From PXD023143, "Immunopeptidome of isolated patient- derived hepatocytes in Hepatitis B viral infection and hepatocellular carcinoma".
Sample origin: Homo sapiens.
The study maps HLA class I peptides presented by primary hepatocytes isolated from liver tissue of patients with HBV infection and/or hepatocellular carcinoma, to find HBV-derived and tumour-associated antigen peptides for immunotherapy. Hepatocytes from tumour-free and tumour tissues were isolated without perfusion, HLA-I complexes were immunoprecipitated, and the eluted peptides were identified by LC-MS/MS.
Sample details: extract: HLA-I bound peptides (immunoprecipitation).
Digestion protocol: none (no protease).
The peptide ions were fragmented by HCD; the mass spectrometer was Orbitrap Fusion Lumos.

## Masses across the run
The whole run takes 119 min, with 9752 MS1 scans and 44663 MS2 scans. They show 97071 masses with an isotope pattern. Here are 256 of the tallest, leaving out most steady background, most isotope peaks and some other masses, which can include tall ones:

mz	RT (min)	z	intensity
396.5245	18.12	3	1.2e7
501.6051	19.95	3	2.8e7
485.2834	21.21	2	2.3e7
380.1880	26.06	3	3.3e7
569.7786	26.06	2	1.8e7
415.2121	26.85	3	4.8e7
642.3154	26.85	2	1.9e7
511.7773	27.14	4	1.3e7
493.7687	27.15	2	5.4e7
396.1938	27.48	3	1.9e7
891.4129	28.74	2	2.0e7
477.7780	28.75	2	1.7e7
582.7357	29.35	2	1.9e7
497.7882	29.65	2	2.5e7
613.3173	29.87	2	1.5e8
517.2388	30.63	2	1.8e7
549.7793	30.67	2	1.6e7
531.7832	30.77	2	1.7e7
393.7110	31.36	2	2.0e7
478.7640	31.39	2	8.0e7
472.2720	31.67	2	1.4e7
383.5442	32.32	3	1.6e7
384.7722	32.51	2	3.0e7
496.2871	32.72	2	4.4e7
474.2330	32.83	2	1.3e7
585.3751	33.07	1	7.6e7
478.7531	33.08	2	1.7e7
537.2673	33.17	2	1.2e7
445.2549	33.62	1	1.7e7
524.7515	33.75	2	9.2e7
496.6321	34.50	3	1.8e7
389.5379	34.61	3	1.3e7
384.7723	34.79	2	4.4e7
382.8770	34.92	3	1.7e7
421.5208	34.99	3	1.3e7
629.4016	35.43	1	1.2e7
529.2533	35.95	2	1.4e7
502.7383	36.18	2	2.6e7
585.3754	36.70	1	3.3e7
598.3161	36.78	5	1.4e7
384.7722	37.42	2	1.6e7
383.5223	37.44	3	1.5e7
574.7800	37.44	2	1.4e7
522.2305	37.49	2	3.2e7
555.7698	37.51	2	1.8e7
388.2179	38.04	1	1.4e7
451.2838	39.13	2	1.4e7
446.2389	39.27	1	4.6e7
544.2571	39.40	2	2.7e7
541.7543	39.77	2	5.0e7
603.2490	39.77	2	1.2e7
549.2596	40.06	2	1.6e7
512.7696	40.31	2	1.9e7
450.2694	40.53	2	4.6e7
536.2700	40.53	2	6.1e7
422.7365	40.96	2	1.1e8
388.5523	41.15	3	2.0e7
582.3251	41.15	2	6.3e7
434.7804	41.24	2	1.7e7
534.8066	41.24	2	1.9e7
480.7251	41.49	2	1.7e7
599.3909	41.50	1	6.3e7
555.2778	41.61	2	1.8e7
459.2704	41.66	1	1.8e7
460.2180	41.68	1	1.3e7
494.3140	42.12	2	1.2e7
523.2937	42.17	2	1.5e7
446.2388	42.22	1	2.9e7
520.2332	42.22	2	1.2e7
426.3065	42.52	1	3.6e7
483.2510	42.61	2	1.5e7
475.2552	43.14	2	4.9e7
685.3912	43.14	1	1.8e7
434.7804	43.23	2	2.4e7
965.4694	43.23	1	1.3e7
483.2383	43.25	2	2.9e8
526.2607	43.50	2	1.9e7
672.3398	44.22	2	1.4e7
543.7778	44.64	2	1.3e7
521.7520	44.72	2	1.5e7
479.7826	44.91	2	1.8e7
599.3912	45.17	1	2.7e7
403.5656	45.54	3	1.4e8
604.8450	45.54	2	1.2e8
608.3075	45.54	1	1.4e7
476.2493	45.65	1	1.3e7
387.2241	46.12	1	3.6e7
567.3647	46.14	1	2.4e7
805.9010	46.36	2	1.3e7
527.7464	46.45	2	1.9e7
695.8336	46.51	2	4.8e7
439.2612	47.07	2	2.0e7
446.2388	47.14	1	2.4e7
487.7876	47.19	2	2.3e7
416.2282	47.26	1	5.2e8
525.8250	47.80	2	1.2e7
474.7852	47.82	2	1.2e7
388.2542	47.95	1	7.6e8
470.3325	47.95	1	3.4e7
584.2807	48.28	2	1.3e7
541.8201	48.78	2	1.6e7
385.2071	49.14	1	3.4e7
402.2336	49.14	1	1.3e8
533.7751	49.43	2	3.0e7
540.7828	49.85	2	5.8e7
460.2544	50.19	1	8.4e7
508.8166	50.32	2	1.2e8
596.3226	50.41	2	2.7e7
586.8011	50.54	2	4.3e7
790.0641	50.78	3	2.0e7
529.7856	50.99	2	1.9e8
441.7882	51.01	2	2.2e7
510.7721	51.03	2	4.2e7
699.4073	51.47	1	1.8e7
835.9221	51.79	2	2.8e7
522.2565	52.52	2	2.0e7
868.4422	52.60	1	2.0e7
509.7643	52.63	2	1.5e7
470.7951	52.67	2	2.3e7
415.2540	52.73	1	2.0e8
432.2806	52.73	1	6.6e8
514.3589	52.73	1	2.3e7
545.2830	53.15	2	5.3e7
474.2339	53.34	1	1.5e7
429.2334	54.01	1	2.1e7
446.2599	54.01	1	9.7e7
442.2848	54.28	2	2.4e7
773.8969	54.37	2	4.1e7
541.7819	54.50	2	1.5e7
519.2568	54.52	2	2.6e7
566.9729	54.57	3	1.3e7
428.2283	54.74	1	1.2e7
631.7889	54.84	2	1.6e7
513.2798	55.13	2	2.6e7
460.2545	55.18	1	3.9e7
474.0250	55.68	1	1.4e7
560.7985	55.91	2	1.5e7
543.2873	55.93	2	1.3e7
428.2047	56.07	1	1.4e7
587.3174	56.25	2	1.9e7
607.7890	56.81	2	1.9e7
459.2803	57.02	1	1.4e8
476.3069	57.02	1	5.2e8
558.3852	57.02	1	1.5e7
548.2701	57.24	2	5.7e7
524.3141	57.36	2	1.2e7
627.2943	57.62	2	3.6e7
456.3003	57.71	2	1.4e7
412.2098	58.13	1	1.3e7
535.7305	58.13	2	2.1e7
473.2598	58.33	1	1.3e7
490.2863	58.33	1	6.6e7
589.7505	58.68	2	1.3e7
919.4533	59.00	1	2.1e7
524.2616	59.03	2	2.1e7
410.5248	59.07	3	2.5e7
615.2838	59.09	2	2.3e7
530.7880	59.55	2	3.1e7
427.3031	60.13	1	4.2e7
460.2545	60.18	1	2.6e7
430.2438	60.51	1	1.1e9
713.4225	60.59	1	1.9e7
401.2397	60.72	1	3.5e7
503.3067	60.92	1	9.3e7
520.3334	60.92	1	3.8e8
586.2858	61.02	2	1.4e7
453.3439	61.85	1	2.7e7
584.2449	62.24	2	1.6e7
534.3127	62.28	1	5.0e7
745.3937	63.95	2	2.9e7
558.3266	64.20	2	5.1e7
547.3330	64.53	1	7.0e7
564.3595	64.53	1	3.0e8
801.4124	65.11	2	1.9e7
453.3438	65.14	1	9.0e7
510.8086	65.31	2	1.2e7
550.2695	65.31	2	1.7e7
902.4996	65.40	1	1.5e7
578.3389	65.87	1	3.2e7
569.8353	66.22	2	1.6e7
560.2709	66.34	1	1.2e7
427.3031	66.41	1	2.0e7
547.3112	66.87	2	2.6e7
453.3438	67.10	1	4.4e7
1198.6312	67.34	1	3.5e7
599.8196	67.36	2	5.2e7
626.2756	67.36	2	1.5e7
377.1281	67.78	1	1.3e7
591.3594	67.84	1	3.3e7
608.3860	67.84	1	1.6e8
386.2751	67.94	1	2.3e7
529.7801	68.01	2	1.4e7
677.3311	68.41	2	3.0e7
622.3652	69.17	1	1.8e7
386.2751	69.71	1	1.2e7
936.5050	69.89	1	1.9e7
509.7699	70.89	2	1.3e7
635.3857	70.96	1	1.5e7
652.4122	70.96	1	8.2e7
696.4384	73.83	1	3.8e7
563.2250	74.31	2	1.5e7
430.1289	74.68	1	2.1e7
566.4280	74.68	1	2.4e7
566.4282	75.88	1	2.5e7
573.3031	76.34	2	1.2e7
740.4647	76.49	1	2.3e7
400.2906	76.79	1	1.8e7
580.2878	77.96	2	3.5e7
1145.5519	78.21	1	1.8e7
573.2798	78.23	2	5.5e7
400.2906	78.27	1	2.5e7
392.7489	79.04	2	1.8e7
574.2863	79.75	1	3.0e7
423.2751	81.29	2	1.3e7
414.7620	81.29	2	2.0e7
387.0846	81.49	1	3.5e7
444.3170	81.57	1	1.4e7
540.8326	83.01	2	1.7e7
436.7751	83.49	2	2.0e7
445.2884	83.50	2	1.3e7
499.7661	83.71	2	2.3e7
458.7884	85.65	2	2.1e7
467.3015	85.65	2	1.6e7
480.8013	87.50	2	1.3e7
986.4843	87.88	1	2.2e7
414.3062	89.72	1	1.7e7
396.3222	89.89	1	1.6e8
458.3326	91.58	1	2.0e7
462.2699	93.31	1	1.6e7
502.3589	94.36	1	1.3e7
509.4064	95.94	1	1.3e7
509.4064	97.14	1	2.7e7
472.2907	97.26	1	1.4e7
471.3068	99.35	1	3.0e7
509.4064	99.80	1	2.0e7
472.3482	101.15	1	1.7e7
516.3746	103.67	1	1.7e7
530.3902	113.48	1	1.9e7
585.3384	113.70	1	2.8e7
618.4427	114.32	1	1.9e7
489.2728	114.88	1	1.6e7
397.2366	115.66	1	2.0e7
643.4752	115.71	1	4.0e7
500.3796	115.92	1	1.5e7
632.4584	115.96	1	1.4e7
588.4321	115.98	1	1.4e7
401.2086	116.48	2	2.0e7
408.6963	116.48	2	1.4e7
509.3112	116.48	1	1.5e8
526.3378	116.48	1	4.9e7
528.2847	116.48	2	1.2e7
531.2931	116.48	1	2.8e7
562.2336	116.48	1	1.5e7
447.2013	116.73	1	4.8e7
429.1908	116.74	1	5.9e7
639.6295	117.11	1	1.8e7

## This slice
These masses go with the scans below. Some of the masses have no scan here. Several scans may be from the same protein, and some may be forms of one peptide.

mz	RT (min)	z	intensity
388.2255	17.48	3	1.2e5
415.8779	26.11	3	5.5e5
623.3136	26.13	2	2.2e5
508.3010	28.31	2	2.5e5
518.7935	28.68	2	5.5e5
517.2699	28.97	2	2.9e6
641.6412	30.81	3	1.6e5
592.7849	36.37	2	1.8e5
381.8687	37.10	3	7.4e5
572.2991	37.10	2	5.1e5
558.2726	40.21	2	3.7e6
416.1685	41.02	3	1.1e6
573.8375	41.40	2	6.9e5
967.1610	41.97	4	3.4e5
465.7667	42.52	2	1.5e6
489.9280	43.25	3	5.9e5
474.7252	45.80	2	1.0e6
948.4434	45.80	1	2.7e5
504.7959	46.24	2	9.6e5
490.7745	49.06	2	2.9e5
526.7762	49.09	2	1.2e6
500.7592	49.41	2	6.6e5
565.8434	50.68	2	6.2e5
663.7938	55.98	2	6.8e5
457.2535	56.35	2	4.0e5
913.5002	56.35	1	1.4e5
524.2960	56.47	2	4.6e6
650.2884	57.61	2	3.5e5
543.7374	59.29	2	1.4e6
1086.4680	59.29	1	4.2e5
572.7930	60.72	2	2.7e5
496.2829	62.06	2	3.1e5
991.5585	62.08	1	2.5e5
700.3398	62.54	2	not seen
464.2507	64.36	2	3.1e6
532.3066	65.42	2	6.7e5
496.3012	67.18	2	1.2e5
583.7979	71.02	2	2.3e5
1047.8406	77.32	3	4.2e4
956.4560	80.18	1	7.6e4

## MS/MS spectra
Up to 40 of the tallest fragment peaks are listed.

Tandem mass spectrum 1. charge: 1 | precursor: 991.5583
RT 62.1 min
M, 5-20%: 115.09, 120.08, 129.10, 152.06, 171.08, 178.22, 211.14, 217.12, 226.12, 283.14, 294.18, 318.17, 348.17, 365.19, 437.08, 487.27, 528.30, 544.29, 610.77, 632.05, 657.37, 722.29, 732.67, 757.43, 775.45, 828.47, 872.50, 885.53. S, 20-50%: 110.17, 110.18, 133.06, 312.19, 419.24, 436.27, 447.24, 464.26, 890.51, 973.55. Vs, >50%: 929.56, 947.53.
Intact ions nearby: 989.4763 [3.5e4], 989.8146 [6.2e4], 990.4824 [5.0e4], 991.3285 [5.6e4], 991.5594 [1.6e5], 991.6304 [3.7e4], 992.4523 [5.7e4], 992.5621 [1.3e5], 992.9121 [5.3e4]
Ranked matches: {"(pyro)-QPRVPLTPT": 0.99}
Fragment assignments:
y2	217.12
internal PLT-H2O	294.18
internal PLT	312.19
y3	318.17
b3	365.19
a4	436.27
b4-NH3	447.24
b4	464.26
y5	528.30
b5-NH3	544.29
b6-NH3	657.37
b7-H2O	757.43
b7	775.45
b8	872.50
precursor-H2O	973.55

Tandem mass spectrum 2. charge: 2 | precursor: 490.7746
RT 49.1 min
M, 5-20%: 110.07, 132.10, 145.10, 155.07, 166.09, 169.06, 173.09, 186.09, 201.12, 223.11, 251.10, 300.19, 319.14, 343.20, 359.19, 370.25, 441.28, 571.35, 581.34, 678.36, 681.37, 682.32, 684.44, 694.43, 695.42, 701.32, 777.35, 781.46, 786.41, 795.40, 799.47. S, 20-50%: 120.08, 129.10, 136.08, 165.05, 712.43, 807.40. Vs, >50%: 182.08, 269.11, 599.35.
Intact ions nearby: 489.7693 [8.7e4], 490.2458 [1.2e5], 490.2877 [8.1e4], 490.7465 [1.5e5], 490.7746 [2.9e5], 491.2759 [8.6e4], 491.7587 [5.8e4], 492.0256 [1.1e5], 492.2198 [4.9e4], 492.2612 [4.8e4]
Ranked matches: {"KQLASALSY": 0.99}
Fragment assignments:
imm(Y)	136.08
y1	182.08
internal LS	201.12
y2-H2O	251.10
y2	269.11
internal LASA	343.20
internal SALS	359.19
b3	370.25
b4	441.28
b6-H2O	581.34
b6	599.35
a7	684.44
b7-H2O	694.43
b7	712.43
b8-H2O	781.46
b8	799.47

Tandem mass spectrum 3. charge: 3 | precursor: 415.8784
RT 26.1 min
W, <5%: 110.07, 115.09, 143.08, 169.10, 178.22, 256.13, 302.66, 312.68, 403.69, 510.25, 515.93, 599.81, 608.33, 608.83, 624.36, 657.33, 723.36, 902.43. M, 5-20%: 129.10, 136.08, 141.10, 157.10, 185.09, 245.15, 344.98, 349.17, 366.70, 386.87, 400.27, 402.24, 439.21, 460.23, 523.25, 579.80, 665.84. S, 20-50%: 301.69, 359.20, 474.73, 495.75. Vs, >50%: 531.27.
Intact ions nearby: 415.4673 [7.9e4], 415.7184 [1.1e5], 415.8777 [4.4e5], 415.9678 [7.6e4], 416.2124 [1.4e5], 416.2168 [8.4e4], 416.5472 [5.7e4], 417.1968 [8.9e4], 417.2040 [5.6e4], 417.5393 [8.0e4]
Ranked matches: {"SPAASDDGRRTL": 0.99}
Fragment assignments:
internal AA-CO	115.09
internal PA-CO	141.10
internal AA	143.08
a2	157.10
internal PA	169.10
b2	185.09
b3	256.13
y5²⁺	301.69
y6²⁺	359.20
y11³⁺	386.87
y8²⁺	460.23
y9²⁺	495.75
y10²⁺	531.27
y11²⁺	579.80
y8-NH3	902.43

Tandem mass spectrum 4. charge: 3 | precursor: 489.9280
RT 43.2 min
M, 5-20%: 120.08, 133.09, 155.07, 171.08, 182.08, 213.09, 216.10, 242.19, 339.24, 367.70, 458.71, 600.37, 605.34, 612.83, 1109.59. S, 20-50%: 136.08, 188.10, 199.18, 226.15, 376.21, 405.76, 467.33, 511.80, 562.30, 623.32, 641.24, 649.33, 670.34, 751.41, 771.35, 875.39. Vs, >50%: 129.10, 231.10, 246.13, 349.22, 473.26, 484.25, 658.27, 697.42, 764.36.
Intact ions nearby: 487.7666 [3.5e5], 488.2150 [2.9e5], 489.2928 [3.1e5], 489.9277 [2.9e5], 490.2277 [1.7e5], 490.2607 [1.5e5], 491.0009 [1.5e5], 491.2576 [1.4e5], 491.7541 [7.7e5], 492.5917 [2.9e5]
Ranked matches: {"KDDSPDLPKLKPD": 0.99}
Fragment assignments:
b3-H2O²⁺	171.08
y2-H2O	213.09
internal PK	226.15
y2	231.10
internal KL	242.19
internal LPK	339.24
y6²⁺	349.22
y7²⁺	405.76
internal PKLK	467.33
precursor-NH3³⁺	484.25
y9²⁺	511.80
y5	600.37
y11²⁺	612.83
b6-NH3	641.24
b6	658.27
y12²⁺	670.34
y6	697.42
b7	771.35
b10	1109.59

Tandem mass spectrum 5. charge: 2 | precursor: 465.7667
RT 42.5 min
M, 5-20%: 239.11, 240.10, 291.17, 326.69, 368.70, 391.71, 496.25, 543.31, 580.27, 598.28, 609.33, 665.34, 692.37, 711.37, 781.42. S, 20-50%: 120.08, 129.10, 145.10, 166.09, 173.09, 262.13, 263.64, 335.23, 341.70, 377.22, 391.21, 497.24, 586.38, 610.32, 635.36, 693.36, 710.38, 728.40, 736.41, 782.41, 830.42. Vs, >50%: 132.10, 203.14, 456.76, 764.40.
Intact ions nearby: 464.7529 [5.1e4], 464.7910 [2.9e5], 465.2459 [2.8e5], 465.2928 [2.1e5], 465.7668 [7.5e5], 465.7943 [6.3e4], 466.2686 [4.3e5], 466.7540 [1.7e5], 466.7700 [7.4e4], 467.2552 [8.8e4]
Ranked matches: {"QQKEITAL": 0.90}
Fragment assignments:
y1	132.10
internal TA-CO	145.10
internal TA	173.09
y2	203.14
b2-H2O	239.11
b2-NH3	240.10
b7-H2O²⁺	391.21
b7-NH3²⁺	391.71
precursor-H2O²⁺	456.76
b4-H2O	496.25
b4-NH3	497.24
b5-H2O	609.33
b5-NH3	610.32
b6-H2O	710.38
b6-NH3	711.37
b6	728.40
b7-H2O	781.42
b7-NH3	782.41

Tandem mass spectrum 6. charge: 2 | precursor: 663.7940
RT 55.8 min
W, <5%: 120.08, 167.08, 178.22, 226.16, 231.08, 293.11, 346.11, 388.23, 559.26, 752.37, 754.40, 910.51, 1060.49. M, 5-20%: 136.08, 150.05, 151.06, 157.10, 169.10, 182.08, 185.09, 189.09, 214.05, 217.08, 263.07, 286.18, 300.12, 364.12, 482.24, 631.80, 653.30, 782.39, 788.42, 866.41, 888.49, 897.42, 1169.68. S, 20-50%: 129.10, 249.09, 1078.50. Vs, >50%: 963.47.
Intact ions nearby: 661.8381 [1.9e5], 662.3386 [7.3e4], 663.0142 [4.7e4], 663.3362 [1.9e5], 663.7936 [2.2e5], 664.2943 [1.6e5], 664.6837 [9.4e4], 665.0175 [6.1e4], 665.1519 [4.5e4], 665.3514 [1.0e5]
Ranked matches: {"TM(ox)DPNVRWEY": 0.99}
Fragment assignments:
imm(Y)	136.08
y1	182.08
b2-CH4SO	185.09
b2-H2O	231.08
b2	249.09
internal M(ox)D	263.07
y2-H2O	293.11
b3-CH4SO	300.12
b3-H2O	346.11
b3	364.12
y7²⁺	482.24
precursor-CH4SO²⁺	631.80
y4	653.30
y5	752.37
internal PNVRWE	782.39
y6	866.41
y7	963.47
y8-H2O	1060.49
y8	1078.50

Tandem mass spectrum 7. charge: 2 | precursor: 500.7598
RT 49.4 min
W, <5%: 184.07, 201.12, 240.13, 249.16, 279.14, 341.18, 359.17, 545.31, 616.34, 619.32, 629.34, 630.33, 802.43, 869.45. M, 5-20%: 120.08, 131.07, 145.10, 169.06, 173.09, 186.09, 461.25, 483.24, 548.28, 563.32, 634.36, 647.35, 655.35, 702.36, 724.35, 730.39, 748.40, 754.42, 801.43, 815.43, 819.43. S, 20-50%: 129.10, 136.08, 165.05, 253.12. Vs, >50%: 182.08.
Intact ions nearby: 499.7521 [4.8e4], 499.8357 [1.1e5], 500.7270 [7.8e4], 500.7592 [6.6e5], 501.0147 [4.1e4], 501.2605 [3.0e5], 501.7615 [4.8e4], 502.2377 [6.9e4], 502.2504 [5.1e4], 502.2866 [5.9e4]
Ranked matches: {"GQKFSVTAY": 0.99}
Fragment assignments:
imm(F)	120.08
imm(Y)	136.08
internal TA-CO	145.10
b2-NH3	169.06
internal TA	173.09
y1	182.08
b2	186.09
internal VT	201.12
y2	253.12
b4	461.25
b5	548.28
b6-H2O	629.34
b6	647.35
b7-H2O	730.39
b7	748.40
b8-H2O	801.43
y7	815.43
b8	819.43

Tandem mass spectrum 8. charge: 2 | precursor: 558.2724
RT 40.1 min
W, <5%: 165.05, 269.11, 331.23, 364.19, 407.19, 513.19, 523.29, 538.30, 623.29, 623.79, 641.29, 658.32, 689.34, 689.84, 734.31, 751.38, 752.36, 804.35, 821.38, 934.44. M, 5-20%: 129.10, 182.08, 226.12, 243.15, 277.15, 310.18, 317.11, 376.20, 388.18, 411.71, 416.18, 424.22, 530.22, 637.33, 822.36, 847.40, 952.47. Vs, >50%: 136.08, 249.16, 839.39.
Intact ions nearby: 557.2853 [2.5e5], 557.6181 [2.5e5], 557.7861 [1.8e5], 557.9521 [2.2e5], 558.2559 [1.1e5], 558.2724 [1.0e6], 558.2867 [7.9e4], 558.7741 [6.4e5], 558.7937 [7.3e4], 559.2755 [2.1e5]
Ranked matches: {"YISDNVNKY": 0.99}
Fragment assignments:
imm(Y)	136.08
y1	182.08
internal NK	243.15
a2	249.16
b2	277.15
y2	310.18
internal SDN	317.11
b3	364.19
y3-NH3	407.19
internal SDNV	416.18
y3	424.22
y4	523.29
y5	637.33
y6	752.36
y7-H2O	821.38
y7-NH3	822.36
y7	839.39
y8	952.47

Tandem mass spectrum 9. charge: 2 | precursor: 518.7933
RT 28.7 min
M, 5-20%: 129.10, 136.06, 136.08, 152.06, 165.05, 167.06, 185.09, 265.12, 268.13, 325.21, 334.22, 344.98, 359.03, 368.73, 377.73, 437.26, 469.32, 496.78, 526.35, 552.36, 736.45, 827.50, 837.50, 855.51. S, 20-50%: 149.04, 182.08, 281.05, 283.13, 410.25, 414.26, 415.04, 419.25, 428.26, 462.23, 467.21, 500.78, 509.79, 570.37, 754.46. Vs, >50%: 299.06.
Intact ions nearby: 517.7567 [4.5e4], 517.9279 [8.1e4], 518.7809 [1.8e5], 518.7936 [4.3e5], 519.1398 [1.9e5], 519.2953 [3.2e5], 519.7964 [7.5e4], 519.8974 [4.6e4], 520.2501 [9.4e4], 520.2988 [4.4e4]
Ranked matches: {"RLKATPSTY": 0.99}
Fragment assignments:
imm(Y)	136.08
y1	182.08
internal PS	185.09
y2-H2O	265.12
y2	283.13
b6-H2O²⁺	325.21
b6²⁺	334.22
b7-H2O²⁺	368.73
b7²⁺	377.73
b8-H2O²⁺	419.25
b8²⁺	428.26
y4	467.21
b4	469.32
precursor-H2O²⁺	509.79
b5-H2O	552.36
b5	570.37
b7-H2O	736.45
b7	754.46
b8-H2O	837.50
b8	855.51

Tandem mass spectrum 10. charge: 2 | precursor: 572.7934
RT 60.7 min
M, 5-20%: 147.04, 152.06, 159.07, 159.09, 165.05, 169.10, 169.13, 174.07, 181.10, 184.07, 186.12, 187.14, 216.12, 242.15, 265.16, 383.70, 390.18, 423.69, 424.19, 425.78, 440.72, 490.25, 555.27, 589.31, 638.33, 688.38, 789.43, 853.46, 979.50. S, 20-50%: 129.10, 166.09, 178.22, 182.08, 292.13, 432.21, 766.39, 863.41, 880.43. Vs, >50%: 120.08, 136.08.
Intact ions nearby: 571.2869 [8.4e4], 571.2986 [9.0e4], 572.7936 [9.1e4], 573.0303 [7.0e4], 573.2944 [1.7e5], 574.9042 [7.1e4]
Ranked matches: {"YQKAFQNVF": 0.99}
Fragment assignments:
imm(F)	120.08
imm(Y)	136.08
y1	166.09
y2	265.16
b2	292.13
b6²⁺	383.70
internal FQN	390.18
b7-NH3²⁺	432.21
b7²⁺	440.72
b8²⁺	490.25
b5	638.33
b6	766.39
y7	853.46
b7-NH3	863.41
b7	880.43
b8	979.50

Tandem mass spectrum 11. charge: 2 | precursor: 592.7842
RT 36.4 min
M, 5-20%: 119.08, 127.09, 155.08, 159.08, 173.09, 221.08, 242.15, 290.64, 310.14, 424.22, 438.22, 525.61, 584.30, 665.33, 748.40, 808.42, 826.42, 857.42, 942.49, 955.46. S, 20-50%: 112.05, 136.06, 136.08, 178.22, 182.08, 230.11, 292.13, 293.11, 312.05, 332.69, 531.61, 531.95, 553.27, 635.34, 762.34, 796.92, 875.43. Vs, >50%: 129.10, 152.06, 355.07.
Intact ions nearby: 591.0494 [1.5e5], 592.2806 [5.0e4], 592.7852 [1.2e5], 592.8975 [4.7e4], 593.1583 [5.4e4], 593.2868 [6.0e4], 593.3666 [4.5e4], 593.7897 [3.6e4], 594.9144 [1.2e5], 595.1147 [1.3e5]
Ranked matches: {"TQM(ox)KQELQY": 0.99}
Fragment assignments:
imm(Y)	136.08
y1	182.08
b2	230.11
y2-H2O	292.13
y2-NH3	293.11
y2	310.14
b7²⁺	438.22
b6	762.34
y6	808.42
b7-H2O	857.42
b7	875.43
y7	955.46

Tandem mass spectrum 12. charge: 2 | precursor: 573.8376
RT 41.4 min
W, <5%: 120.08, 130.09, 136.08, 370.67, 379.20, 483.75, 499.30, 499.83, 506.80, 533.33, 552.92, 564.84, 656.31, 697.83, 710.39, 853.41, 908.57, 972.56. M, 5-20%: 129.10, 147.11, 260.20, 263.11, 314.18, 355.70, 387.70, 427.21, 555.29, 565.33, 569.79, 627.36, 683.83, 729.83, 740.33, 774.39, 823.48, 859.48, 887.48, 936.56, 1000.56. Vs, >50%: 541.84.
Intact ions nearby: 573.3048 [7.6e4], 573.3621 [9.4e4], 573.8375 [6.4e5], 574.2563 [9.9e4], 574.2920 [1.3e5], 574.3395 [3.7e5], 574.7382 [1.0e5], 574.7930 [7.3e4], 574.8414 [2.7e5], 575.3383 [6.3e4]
Ranked matches: {"RTLQQM(ox)LLK": 0.75, "RDVKQM(ox)LLK": 0.25}
More than one peptide fits the precursor and some of the fragments.
Fragment assignments under the best match:
y1-H2O	129.10
y1-NH3	130.09
y1	147.11
y2	260.20
b5²⁺	314.18
b6²⁺	387.70
b4	499.30
precursor-CH4SO²⁺	541.84
precursor-NH3²⁺	565.33
b5	627.36
b6-CH4SO	710.39
b6	774.39
b7-CH4SO	823.48
a7	859.48
b7	887.48
b8-CH4SO	936.56
y8-H2O	972.56
b8	1000.56

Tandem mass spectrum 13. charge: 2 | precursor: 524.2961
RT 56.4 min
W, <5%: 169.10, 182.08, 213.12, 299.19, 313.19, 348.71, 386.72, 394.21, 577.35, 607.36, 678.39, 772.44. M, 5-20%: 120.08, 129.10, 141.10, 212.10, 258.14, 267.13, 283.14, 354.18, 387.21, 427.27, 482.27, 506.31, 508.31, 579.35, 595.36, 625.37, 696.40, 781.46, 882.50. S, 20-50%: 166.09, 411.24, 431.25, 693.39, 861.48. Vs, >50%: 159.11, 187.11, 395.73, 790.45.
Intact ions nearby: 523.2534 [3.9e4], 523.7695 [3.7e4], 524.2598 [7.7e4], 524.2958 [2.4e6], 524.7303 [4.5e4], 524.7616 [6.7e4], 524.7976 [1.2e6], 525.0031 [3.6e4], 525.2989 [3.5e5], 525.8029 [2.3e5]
Ranked matches: {"SVAPNAKITF": 0.99}
Fragment assignments:
imm(F)	120.08
a2	159.11
y1	166.09
b2-H2O	169.10
b2	187.11
internal PN	212.10
b3	258.14
y2	267.13
internal APN	283.14
internal APNA	354.18
y7-H2O²⁺	386.72
y7-NH3²⁺	387.21
y7²⁺	395.73
internal PNAK	411.24
internal NAKI	427.27
y8²⁺	431.25
y4	508.31
y5	579.35
internal PNAKIT	625.37
y6	693.39
y7-H2O	772.44
b8	781.46
y7	790.45
y8	861.48
b9	882.50

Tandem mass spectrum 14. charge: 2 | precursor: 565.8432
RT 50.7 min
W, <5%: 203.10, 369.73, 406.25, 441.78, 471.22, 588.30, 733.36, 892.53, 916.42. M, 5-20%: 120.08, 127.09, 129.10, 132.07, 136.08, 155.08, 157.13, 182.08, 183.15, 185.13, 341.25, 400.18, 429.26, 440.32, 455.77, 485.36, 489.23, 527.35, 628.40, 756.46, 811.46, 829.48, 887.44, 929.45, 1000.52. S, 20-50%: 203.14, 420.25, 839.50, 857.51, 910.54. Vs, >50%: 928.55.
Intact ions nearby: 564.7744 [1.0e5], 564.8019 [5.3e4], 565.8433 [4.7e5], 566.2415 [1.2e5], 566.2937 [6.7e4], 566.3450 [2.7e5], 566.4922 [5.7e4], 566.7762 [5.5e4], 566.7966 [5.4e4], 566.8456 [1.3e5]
Ranked matches: {"KLVVSTQTALA": 0.99}
Fragment assignments:
y2-H2O	185.13
y2	203.14
b3	341.25
b7-H2O²⁺	369.73
b8-H2O²⁺	420.25
b8²⁺	429.26
b4	440.32
b9-H2O²⁺	455.77
b5	527.35
b6	628.40
b7	756.46
b8-H2O	839.50
b8	857.51
b9-H2O	910.54
b9	928.55

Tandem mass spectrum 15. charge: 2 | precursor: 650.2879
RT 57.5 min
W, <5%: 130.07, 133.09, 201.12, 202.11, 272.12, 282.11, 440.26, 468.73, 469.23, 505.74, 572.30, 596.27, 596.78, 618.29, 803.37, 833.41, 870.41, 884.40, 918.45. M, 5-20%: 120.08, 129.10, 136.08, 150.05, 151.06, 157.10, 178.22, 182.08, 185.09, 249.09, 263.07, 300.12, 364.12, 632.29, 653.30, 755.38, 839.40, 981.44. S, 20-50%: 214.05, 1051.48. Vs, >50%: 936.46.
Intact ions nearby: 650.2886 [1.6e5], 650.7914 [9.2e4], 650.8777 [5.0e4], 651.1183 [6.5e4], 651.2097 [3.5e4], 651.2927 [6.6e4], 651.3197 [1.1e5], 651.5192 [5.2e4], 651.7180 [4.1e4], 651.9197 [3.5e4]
Ranked matches: {"TM(ox)DPSVRWEY": 0.99}
Fragment assignments:
imm(Y)	136.08
y1	182.08
b2-CH4SO	185.09
b2	249.09
internal M(ox)D	263.07
b3-CH4SO	300.12
b3	364.12
internal PSVR	440.26
y7²⁺	468.73
y7²⁺+i	469.23
precursor-CH4SO²⁺	618.29
y4	653.30
internal PSVRWE	755.38
b7	803.37
y6	839.40
y7-H2O	918.45
y7	936.46
y8	1051.48

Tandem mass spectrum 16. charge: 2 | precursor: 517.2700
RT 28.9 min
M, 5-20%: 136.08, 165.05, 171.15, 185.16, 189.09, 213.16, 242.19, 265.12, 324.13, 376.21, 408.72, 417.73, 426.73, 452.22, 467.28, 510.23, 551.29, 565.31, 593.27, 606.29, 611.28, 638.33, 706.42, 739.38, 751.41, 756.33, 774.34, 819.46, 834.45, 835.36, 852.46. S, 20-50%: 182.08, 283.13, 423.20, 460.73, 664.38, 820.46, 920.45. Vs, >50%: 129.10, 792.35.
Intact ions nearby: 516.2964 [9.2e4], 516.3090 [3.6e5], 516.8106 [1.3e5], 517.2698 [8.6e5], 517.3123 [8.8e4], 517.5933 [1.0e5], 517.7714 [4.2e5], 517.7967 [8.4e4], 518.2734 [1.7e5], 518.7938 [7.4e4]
Ranked matches: {"IKADHVSTY": 0.99}
Fragment assignments:
imm(Y)	136.08
y1	182.08
internal ST	189.09
b2	242.19
y2-H2O	265.12
y2	283.13
internal ADH	324.13
b7²⁺	376.21
b8-H2O²⁺	417.73
internal ADHV	423.20
b8²⁺	426.73
internal KADH	452.22
y8²⁺	460.73
b5	565.31
y5	606.29
b6	664.38
b7	751.41
y7-H2O	774.34
y7	792.35
b8-H2O	834.45
b8	852.46
y8	920.45

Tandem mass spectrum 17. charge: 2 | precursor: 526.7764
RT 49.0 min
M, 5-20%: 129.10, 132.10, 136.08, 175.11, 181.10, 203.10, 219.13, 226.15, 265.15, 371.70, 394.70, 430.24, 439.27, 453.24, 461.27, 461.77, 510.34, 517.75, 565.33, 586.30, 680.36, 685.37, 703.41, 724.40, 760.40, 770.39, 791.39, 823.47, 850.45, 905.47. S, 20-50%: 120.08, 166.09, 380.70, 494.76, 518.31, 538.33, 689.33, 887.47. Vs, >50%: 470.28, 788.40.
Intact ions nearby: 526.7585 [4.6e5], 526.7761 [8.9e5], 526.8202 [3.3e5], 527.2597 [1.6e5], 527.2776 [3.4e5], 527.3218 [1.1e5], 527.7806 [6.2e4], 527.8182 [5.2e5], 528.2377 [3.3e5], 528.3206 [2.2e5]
Ranked matches: {"TTM(ox)PKNVVF": 0.99}
Fragment assignments:
imm(F)	120.08
y1	166.09
a2	175.11
b2	203.10
internal PK	226.15
y2	265.15
b7²⁺	394.70
internal PKNV	439.27
internal PKNVV	538.33
b6	689.33
y6	703.41
b7-CH4SO	724.40
a7	760.40
b7-H2O	770.39
b7	788.40
b8-CH4SO	823.47
y7	850.45
b8	887.47

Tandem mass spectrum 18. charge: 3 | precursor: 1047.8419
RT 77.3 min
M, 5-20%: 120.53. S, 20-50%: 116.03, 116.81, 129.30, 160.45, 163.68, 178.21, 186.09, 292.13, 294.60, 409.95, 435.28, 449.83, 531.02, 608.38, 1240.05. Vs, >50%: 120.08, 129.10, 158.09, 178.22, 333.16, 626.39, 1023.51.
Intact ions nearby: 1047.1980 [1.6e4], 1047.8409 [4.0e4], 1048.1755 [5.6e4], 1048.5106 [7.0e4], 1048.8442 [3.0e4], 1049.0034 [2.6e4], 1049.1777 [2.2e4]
Ranked matches: unassigned

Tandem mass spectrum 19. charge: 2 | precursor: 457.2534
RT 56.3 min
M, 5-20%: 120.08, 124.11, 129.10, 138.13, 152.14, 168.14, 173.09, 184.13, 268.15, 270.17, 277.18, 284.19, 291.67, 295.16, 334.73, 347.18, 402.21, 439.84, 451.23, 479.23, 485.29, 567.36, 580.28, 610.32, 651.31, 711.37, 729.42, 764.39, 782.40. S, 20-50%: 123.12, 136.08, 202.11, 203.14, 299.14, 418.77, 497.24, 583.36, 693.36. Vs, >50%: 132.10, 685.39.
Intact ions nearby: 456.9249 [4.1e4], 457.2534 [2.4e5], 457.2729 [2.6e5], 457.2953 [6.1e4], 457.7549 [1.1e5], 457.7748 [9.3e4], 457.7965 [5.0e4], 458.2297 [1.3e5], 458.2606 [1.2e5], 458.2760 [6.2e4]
Against scan 5, this peptide measures about 17.03 Da lighter. The peaks in common include scan 5's y1 and y2. Shifted by that mass: that scan's b6 to 711.37.
Ranked matches: {"(pyro)-QQKEITAL": 0.98}
Fragment assignments:
y1	132.10
y2	203.14
b6-H2O²⁺	347.18
b4-H2O	479.23
b4	497.24
b5	610.32
b6-H2O	693.36
b6	711.37
b7-H2O	764.39
b7	782.40

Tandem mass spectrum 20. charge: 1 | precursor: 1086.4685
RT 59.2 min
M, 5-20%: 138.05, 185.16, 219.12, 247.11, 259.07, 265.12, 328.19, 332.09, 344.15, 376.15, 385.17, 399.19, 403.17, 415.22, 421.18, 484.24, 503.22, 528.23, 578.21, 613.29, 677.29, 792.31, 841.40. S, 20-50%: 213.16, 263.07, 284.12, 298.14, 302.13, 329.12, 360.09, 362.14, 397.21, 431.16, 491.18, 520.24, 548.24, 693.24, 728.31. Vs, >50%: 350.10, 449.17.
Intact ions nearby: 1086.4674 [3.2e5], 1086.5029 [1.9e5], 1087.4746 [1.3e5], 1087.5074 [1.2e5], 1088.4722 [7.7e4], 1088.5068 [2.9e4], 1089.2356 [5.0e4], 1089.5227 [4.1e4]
Ranked matches: {"VSDM(ox)VEDLY": 0.99}
Fragment assignments:
b3	302.13
internal SDM(ox)-H2O	332.09
internal VED	344.15
internal SDM(ox)	350.10
internal DM(ox)V	362.14
internal M(ox)VE	376.15
b4-CH4SO	385.17
a4	421.18
b4-H2O	431.16
b4	449.17
b5-CH4SO	484.24
internal DM(ox)VE	491.18
a5	520.24
b5	548.24
b6-CH4SO	613.29
b6	677.29
b7-CH4SO	728.31
b7	792.31
b8-CH4SO	841.40

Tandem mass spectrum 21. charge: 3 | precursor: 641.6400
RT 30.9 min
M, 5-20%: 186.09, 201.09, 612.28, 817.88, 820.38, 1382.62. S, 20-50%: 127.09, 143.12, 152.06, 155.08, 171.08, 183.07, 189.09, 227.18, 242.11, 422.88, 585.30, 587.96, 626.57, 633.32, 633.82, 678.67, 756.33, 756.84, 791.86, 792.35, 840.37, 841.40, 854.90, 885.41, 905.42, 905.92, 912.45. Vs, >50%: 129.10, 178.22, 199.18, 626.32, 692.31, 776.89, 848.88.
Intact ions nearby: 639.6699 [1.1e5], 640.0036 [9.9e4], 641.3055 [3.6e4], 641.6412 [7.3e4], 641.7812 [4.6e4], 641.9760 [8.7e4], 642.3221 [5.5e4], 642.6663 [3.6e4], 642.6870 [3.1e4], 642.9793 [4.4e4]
Ranked matches: not identified

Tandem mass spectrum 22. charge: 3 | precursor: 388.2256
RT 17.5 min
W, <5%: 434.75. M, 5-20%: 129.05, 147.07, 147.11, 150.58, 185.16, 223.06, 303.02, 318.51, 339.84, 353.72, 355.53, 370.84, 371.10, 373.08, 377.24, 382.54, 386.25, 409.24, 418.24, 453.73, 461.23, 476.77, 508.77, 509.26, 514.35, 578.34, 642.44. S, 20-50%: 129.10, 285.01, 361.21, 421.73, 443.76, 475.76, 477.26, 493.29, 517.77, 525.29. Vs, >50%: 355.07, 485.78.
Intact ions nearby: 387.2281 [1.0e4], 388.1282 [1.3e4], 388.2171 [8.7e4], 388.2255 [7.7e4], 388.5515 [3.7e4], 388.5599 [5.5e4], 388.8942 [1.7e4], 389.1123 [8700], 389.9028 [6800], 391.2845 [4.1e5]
Ranked matches: {"IVDEKM(ox)RKK": 0.90}
Fragment assignments:
y1-H2O	129.10
y1	147.11
a2	185.16
y5²⁺	353.72
y6-CH4SO²⁺	386.25
y6-H2O²⁺	409.24
y6²⁺	418.24
y7-CH4SO²⁺	443.76
y7²⁺	475.76
y8-CH4SO²⁺	493.29
y4-CH4SO	514.35
y8²⁺	525.29
y4	578.34
y5-CH4SO	642.44

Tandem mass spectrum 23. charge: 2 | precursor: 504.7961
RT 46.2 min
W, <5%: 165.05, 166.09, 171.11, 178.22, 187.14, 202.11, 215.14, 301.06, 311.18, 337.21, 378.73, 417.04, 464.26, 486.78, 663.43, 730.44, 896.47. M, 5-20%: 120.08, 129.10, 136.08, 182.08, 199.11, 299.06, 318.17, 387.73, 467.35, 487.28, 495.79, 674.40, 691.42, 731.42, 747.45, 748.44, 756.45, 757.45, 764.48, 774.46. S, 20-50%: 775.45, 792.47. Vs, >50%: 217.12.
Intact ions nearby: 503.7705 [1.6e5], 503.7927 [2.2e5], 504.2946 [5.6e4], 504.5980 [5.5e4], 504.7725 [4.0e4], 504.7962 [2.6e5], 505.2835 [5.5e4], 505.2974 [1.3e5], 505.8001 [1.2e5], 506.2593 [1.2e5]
Relative to scan 1, the neutral mass is about 17.03 Da heavier. Recurring here: scan 1's y2 and y3. Moved by the same mass: scan 1's b7 to 792.47.
Ranked matches: {"QPRVPLTPT": 0.90}
Fragment assignments:
internal LT-CO	187.14
y2-H2O	199.11
internal LT	215.14
y2	217.12
y3	318.17
b6-H2O²⁺	337.21
b7-H2O²⁺	387.73
b4-NH3	464.26
precursor-H2O²⁺	495.79
a6	663.43
b6-NH3	674.40
b6	691.42
a7	764.48
b7-H2O	774.46
b7-NH3	775.45
b7	792.47

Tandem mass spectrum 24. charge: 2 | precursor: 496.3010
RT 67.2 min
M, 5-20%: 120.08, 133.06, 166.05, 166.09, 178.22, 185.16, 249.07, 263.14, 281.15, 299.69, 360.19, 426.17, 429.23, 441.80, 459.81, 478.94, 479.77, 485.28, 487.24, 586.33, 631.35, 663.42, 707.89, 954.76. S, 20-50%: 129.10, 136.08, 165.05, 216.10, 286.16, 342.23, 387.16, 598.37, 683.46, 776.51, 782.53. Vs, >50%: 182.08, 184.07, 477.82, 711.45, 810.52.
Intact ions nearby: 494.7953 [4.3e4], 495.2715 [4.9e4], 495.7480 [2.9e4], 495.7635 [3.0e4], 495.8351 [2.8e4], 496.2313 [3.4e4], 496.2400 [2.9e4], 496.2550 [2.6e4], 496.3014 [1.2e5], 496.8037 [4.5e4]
Ranked matches: {"SQIRLIVY": 0.99}
Fragment assignments:
imm(Y)	136.08
y1	182.08
b2	216.10
y2-H2O	263.14
y2	281.15
b5²⁺	299.69
b4	485.28
b5	598.37
y5	663.42
a6	683.46
b6	711.45
y6	776.51
a7	782.53
b7	810.52

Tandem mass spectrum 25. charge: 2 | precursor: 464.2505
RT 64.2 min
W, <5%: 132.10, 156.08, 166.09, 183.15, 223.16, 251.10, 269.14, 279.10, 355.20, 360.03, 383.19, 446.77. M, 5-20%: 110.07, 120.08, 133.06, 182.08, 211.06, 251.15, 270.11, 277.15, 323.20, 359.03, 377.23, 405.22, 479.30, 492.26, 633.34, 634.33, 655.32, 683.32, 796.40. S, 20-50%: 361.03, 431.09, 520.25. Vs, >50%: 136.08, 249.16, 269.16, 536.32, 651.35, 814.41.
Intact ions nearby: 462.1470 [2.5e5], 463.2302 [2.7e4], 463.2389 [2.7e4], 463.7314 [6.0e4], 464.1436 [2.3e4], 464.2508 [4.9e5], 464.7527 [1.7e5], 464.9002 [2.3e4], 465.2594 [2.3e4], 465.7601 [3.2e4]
Ranked matches: {"IYDGPIHL": 0.99}
Fragment assignments:
imm(H)	110.07
y1	132.10
imm(Y)	136.08
a2	249.16
internal YD-CO	251.10
y2-H2O	251.15
y2	269.16
internal DGP	270.11
b2	277.15
internal YD	279.10
internal DGPI	383.19
internal GPIH	405.22
y4	479.30
y5	536.32
y6-H2O	633.34
y6	651.35
b7	796.40
y7	814.41

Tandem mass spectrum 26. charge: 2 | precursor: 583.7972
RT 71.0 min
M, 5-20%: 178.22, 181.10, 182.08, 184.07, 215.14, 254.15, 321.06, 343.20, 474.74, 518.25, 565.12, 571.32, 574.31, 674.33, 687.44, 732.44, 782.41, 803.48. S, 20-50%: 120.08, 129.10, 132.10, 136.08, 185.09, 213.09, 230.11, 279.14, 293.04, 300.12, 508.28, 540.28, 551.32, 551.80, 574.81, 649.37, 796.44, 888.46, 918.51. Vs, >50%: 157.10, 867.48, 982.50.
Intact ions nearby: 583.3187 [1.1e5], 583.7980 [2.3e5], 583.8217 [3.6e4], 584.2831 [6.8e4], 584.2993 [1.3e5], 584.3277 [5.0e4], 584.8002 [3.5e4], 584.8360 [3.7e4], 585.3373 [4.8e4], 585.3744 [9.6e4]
Ranked matches: {"SPDAFRTLM(ox)L": 0.99}
Fragment assignments:
imm(F)	120.08
y1	132.10
a2	157.10
b2	185.09
internal PD	213.09
y2-CH4SO	215.14
y2	279.14
b3	300.12
y9-CH4SO²⁺	508.28
b9²⁺	518.25
y9²⁺	540.28
precursor-CH4SO²⁺	551.80
y5	649.37
b6	674.33
y6-CH4SO	732.44
y6	796.44
y7-CH4SO	803.48
y7	867.48
b8	888.46
y8-CH4SO	918.51
y8	982.50

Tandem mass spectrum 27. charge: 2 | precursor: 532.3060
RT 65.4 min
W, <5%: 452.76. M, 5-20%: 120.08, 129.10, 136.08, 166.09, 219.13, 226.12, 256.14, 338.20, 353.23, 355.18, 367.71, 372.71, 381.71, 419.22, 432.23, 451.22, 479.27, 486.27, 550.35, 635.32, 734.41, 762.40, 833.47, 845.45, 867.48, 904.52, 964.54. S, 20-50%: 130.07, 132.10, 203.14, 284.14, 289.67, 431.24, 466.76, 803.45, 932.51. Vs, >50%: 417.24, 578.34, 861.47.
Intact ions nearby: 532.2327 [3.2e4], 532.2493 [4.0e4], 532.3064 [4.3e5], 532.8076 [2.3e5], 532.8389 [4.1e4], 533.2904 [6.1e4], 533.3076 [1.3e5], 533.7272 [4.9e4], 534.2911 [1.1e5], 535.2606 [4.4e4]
Ranked matches: {"VPRPQPWAL": 0.99}
Fragment assignments:
y1	132.10
y2	203.14
internal PQ	226.12
internal PW-CO	256.14
internal PW	284.14
b5²⁺	289.67
b6²⁺	338.20
b3	353.23
internal PWA	355.18
b7²⁺	431.24
b8²⁺	466.76
internal PRPQ	479.27
y4	486.27
a5	550.35
b5	578.34
internal PRPQPW	762.40
b7	861.47
y7	867.48
a8	904.52
b8	932.51
y8	964.54

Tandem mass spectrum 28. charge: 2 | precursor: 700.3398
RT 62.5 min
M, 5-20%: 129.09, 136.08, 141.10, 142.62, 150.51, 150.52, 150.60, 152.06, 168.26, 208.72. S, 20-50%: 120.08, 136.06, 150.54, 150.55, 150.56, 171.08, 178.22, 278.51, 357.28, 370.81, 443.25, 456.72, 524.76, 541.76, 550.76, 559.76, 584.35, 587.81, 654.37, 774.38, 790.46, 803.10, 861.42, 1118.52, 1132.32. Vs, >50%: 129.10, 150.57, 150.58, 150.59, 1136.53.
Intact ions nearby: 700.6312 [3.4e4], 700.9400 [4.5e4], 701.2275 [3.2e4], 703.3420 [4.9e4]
Ranked matches: no peptide assigned

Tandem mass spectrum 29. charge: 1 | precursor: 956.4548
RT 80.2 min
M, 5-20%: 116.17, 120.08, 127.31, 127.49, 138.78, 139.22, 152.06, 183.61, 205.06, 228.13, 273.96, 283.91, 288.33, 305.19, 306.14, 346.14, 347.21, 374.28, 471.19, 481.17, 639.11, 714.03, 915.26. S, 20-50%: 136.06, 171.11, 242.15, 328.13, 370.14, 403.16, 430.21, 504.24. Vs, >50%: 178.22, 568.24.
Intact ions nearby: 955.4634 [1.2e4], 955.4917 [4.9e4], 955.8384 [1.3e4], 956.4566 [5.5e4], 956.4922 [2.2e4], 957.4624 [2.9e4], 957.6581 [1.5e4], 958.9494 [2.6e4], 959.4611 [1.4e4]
Ranked matches: {"GIAFPTM(ox)GF": 0.99}
Fragment assignments:
imm(F)	120.08
b2	171.11
b3	242.15
y3-CH4SO	306.14
internal PTM(ox)-H2O	328.13
internal PTM(ox)	346.14
y3	370.14
internal PTM(ox)G	403.16
y4	471.19
y5-CH4SO	504.24
y5	568.24

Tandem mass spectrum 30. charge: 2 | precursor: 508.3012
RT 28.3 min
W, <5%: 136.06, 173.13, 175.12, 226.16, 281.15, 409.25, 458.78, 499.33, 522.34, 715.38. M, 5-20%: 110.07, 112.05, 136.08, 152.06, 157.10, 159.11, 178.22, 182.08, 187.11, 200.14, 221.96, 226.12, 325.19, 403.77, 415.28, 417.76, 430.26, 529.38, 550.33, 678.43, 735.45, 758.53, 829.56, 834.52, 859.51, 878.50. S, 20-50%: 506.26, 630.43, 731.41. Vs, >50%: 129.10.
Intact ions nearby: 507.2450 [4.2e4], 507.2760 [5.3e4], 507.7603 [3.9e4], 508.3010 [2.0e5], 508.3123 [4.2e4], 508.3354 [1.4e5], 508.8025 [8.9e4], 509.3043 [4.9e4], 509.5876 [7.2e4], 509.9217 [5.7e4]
Ranked matches: {"GVKPKPQVY": 0.99}
Fragment assignments:
a2	129.10
imm(Y)	136.08
b2	157.10
y1	182.08
internal PQ	226.12
internal KP	226.16
y2	281.15
internal PQV	325.19
b8-NH3²⁺	409.25
b8²⁺	417.76
y7²⁺	430.26
y4	506.26
internal PKPQV	550.33
y6	731.41
b7	735.45
b8	834.52
y7	859.51

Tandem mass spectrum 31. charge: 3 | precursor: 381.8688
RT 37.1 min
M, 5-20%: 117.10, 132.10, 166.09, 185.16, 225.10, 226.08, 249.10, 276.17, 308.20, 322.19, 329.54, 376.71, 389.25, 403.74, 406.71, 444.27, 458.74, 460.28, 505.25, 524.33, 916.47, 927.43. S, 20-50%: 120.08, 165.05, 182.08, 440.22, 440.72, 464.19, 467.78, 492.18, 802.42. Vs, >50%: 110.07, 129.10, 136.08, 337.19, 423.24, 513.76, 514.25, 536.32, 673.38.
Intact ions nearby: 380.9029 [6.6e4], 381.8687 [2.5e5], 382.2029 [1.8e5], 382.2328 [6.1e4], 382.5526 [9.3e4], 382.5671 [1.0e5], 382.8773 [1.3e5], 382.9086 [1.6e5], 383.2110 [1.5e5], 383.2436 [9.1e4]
Ranked matches: {"VQNEHLTRF": 0.99}
Fragment assignments:
imm(H)	110.07
imm(F)	120.08
y1	166.09
y2	322.19
y5²⁺	337.19
y3	423.24
y7²⁺	458.74
y8-H2O²⁺	513.76
y8-NH3²⁺	514.25
y4	536.32
y5	673.38
y6	802.42
y7	916.47

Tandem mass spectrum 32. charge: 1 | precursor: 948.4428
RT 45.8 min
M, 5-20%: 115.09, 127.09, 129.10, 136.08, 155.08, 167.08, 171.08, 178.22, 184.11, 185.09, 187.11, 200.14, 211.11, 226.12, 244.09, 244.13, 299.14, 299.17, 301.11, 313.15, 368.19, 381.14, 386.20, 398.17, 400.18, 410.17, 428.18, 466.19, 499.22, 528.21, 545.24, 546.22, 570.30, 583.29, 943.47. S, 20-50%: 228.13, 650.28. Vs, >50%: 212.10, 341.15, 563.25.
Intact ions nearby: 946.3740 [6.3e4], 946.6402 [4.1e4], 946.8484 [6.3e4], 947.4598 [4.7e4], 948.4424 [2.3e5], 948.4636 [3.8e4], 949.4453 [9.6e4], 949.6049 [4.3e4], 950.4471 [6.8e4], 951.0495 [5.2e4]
Ranked matches: {"VQASPNEGF": 0.99}
Fragment assignments:
a2	200.14
b2	228.13
internal SPN	299.14
b3	299.17
internal NEG	301.11
internal PNE	341.15
b4-H2O	368.19
b4	386.20
internal PNEG	398.17
internal SPNE	428.18
y4	466.19
y5-H2O	545.24
y5-NH3	546.22
y5	563.25
y6	650.28

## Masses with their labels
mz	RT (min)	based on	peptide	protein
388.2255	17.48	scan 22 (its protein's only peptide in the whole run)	IVDEKM(ox)RKK	LARP1B (rests on one peptide)
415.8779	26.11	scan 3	SPAASDDGRRTL	ITIH4
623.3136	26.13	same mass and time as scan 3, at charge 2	SPAASDDGRRTL	ITIH4
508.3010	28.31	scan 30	GVKPKPQVY	OAS3
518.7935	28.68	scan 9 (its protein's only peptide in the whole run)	RLKATPSTY	PRRC2A (rests on one peptide)
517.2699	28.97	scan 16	IKADHVSTY	HLA-DPA1
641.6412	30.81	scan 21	unassigned	-
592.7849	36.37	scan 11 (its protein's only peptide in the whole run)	TQM(ox)KQELQY	WWC3 (rests on one peptide)
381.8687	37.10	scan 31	VQNEHLTRF	NPR1
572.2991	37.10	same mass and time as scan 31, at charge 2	VQNEHLTRF	NPR1
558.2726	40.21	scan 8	YISDNVNKY	HIF1A
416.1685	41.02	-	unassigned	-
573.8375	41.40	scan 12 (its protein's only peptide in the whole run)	RTLQQM(ox)LLK (uncertain)	ITPR3, if the peptide is right (rests on one peptide)
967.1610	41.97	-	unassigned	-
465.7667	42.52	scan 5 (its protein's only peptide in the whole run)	QQKEITAL	BTN3A2 (rests on one peptide)
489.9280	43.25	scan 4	KDDSPDLPKLKPD	ALB of Bos taurus, a contaminant
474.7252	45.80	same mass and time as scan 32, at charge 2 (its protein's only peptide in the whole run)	VQASPNEGF	HYAL2 (rests on one peptide)
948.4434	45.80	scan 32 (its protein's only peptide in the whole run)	VQASPNEGF	HYAL2 (rests on one peptide)
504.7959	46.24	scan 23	QPRVPLTPT	TNS3
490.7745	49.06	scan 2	KQLASALSY	JAK1
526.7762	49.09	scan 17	TTM(ox)PKNVVF	ITIH4
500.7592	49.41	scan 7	GQKFSVTAY	CEMIP2
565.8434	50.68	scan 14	KLVVSTQTALA	ALB of Bos taurus, a contaminant
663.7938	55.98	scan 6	TM(ox)DPNVRWEY	LPA
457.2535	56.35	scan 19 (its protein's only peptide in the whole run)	(pyro)-QQKEITAL	BTN3A2 (rests on one peptide)
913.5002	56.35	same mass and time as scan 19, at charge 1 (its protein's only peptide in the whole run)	(pyro)-QQKEITAL	BTN3A2 (rests on one peptide)
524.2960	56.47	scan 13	SVAPNAKITF	ITIH4
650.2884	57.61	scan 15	TM(ox)DPSVRWEY	LPA
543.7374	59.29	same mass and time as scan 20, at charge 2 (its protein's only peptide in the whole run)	VSDM(ox)VEDLY	TRANK1 (rests on one peptide)
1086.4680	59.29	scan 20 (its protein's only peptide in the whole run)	VSDM(ox)VEDLY	TRANK1 (rests on one peptide)
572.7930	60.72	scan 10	YQKAFQNVF	GNS
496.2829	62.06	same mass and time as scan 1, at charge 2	(pyro)-QPRVPLTPT	TNS3
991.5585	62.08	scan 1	(pyro)-QPRVPLTPT	TNS3
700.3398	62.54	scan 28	unassigned	-
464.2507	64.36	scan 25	IYDGPIHL	CEMIP2
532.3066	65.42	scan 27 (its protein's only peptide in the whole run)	VPRPQPWAL	FCGRT (rests on one peptide)
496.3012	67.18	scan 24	SQIRLIVY	FNIP1
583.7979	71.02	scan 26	SPDAFRTLM(ox)L	NPR1
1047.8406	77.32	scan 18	unassigned	-
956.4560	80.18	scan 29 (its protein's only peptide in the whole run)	GIAFPTM(ox)GF	SULT2A1 (rests on one peptide)

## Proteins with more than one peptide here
- Scans 3, 13 and 17: 3 peptides of Inter-alpha-trypsin inhibitor heavy chain H4 (ITIH4, Q14624). These scans cover residues 133-142, 269-277 and 886-897 of its 930 residues.
- Scans 4 and 14: 2 peptides of Albumin (ALB, P02769, Bos taurus), a common contaminant. These scans cover residues 130-142 and 597-607 of its 607 residues.
- Scans 6 and 15: 2 peptides of Apolipoprotein(a) (LPA, P08519). These scans cover residues 1116-1125 and 1230-1239 of its 2040 residues.
- Scans 7 and 25: 2 peptides of Cell surface hyaluronidase CEMIP2 (CEMIP2, Q9UHN6). These scans cover residues 388-396 and 873-880 of its 1383 residues.
- Scans 26 and 31: 2 peptides of Atrial natriuretic peptide receptor 1 (NPR1, P16066). These scans cover residues 247-256 and 590-598 of its 1061 residues.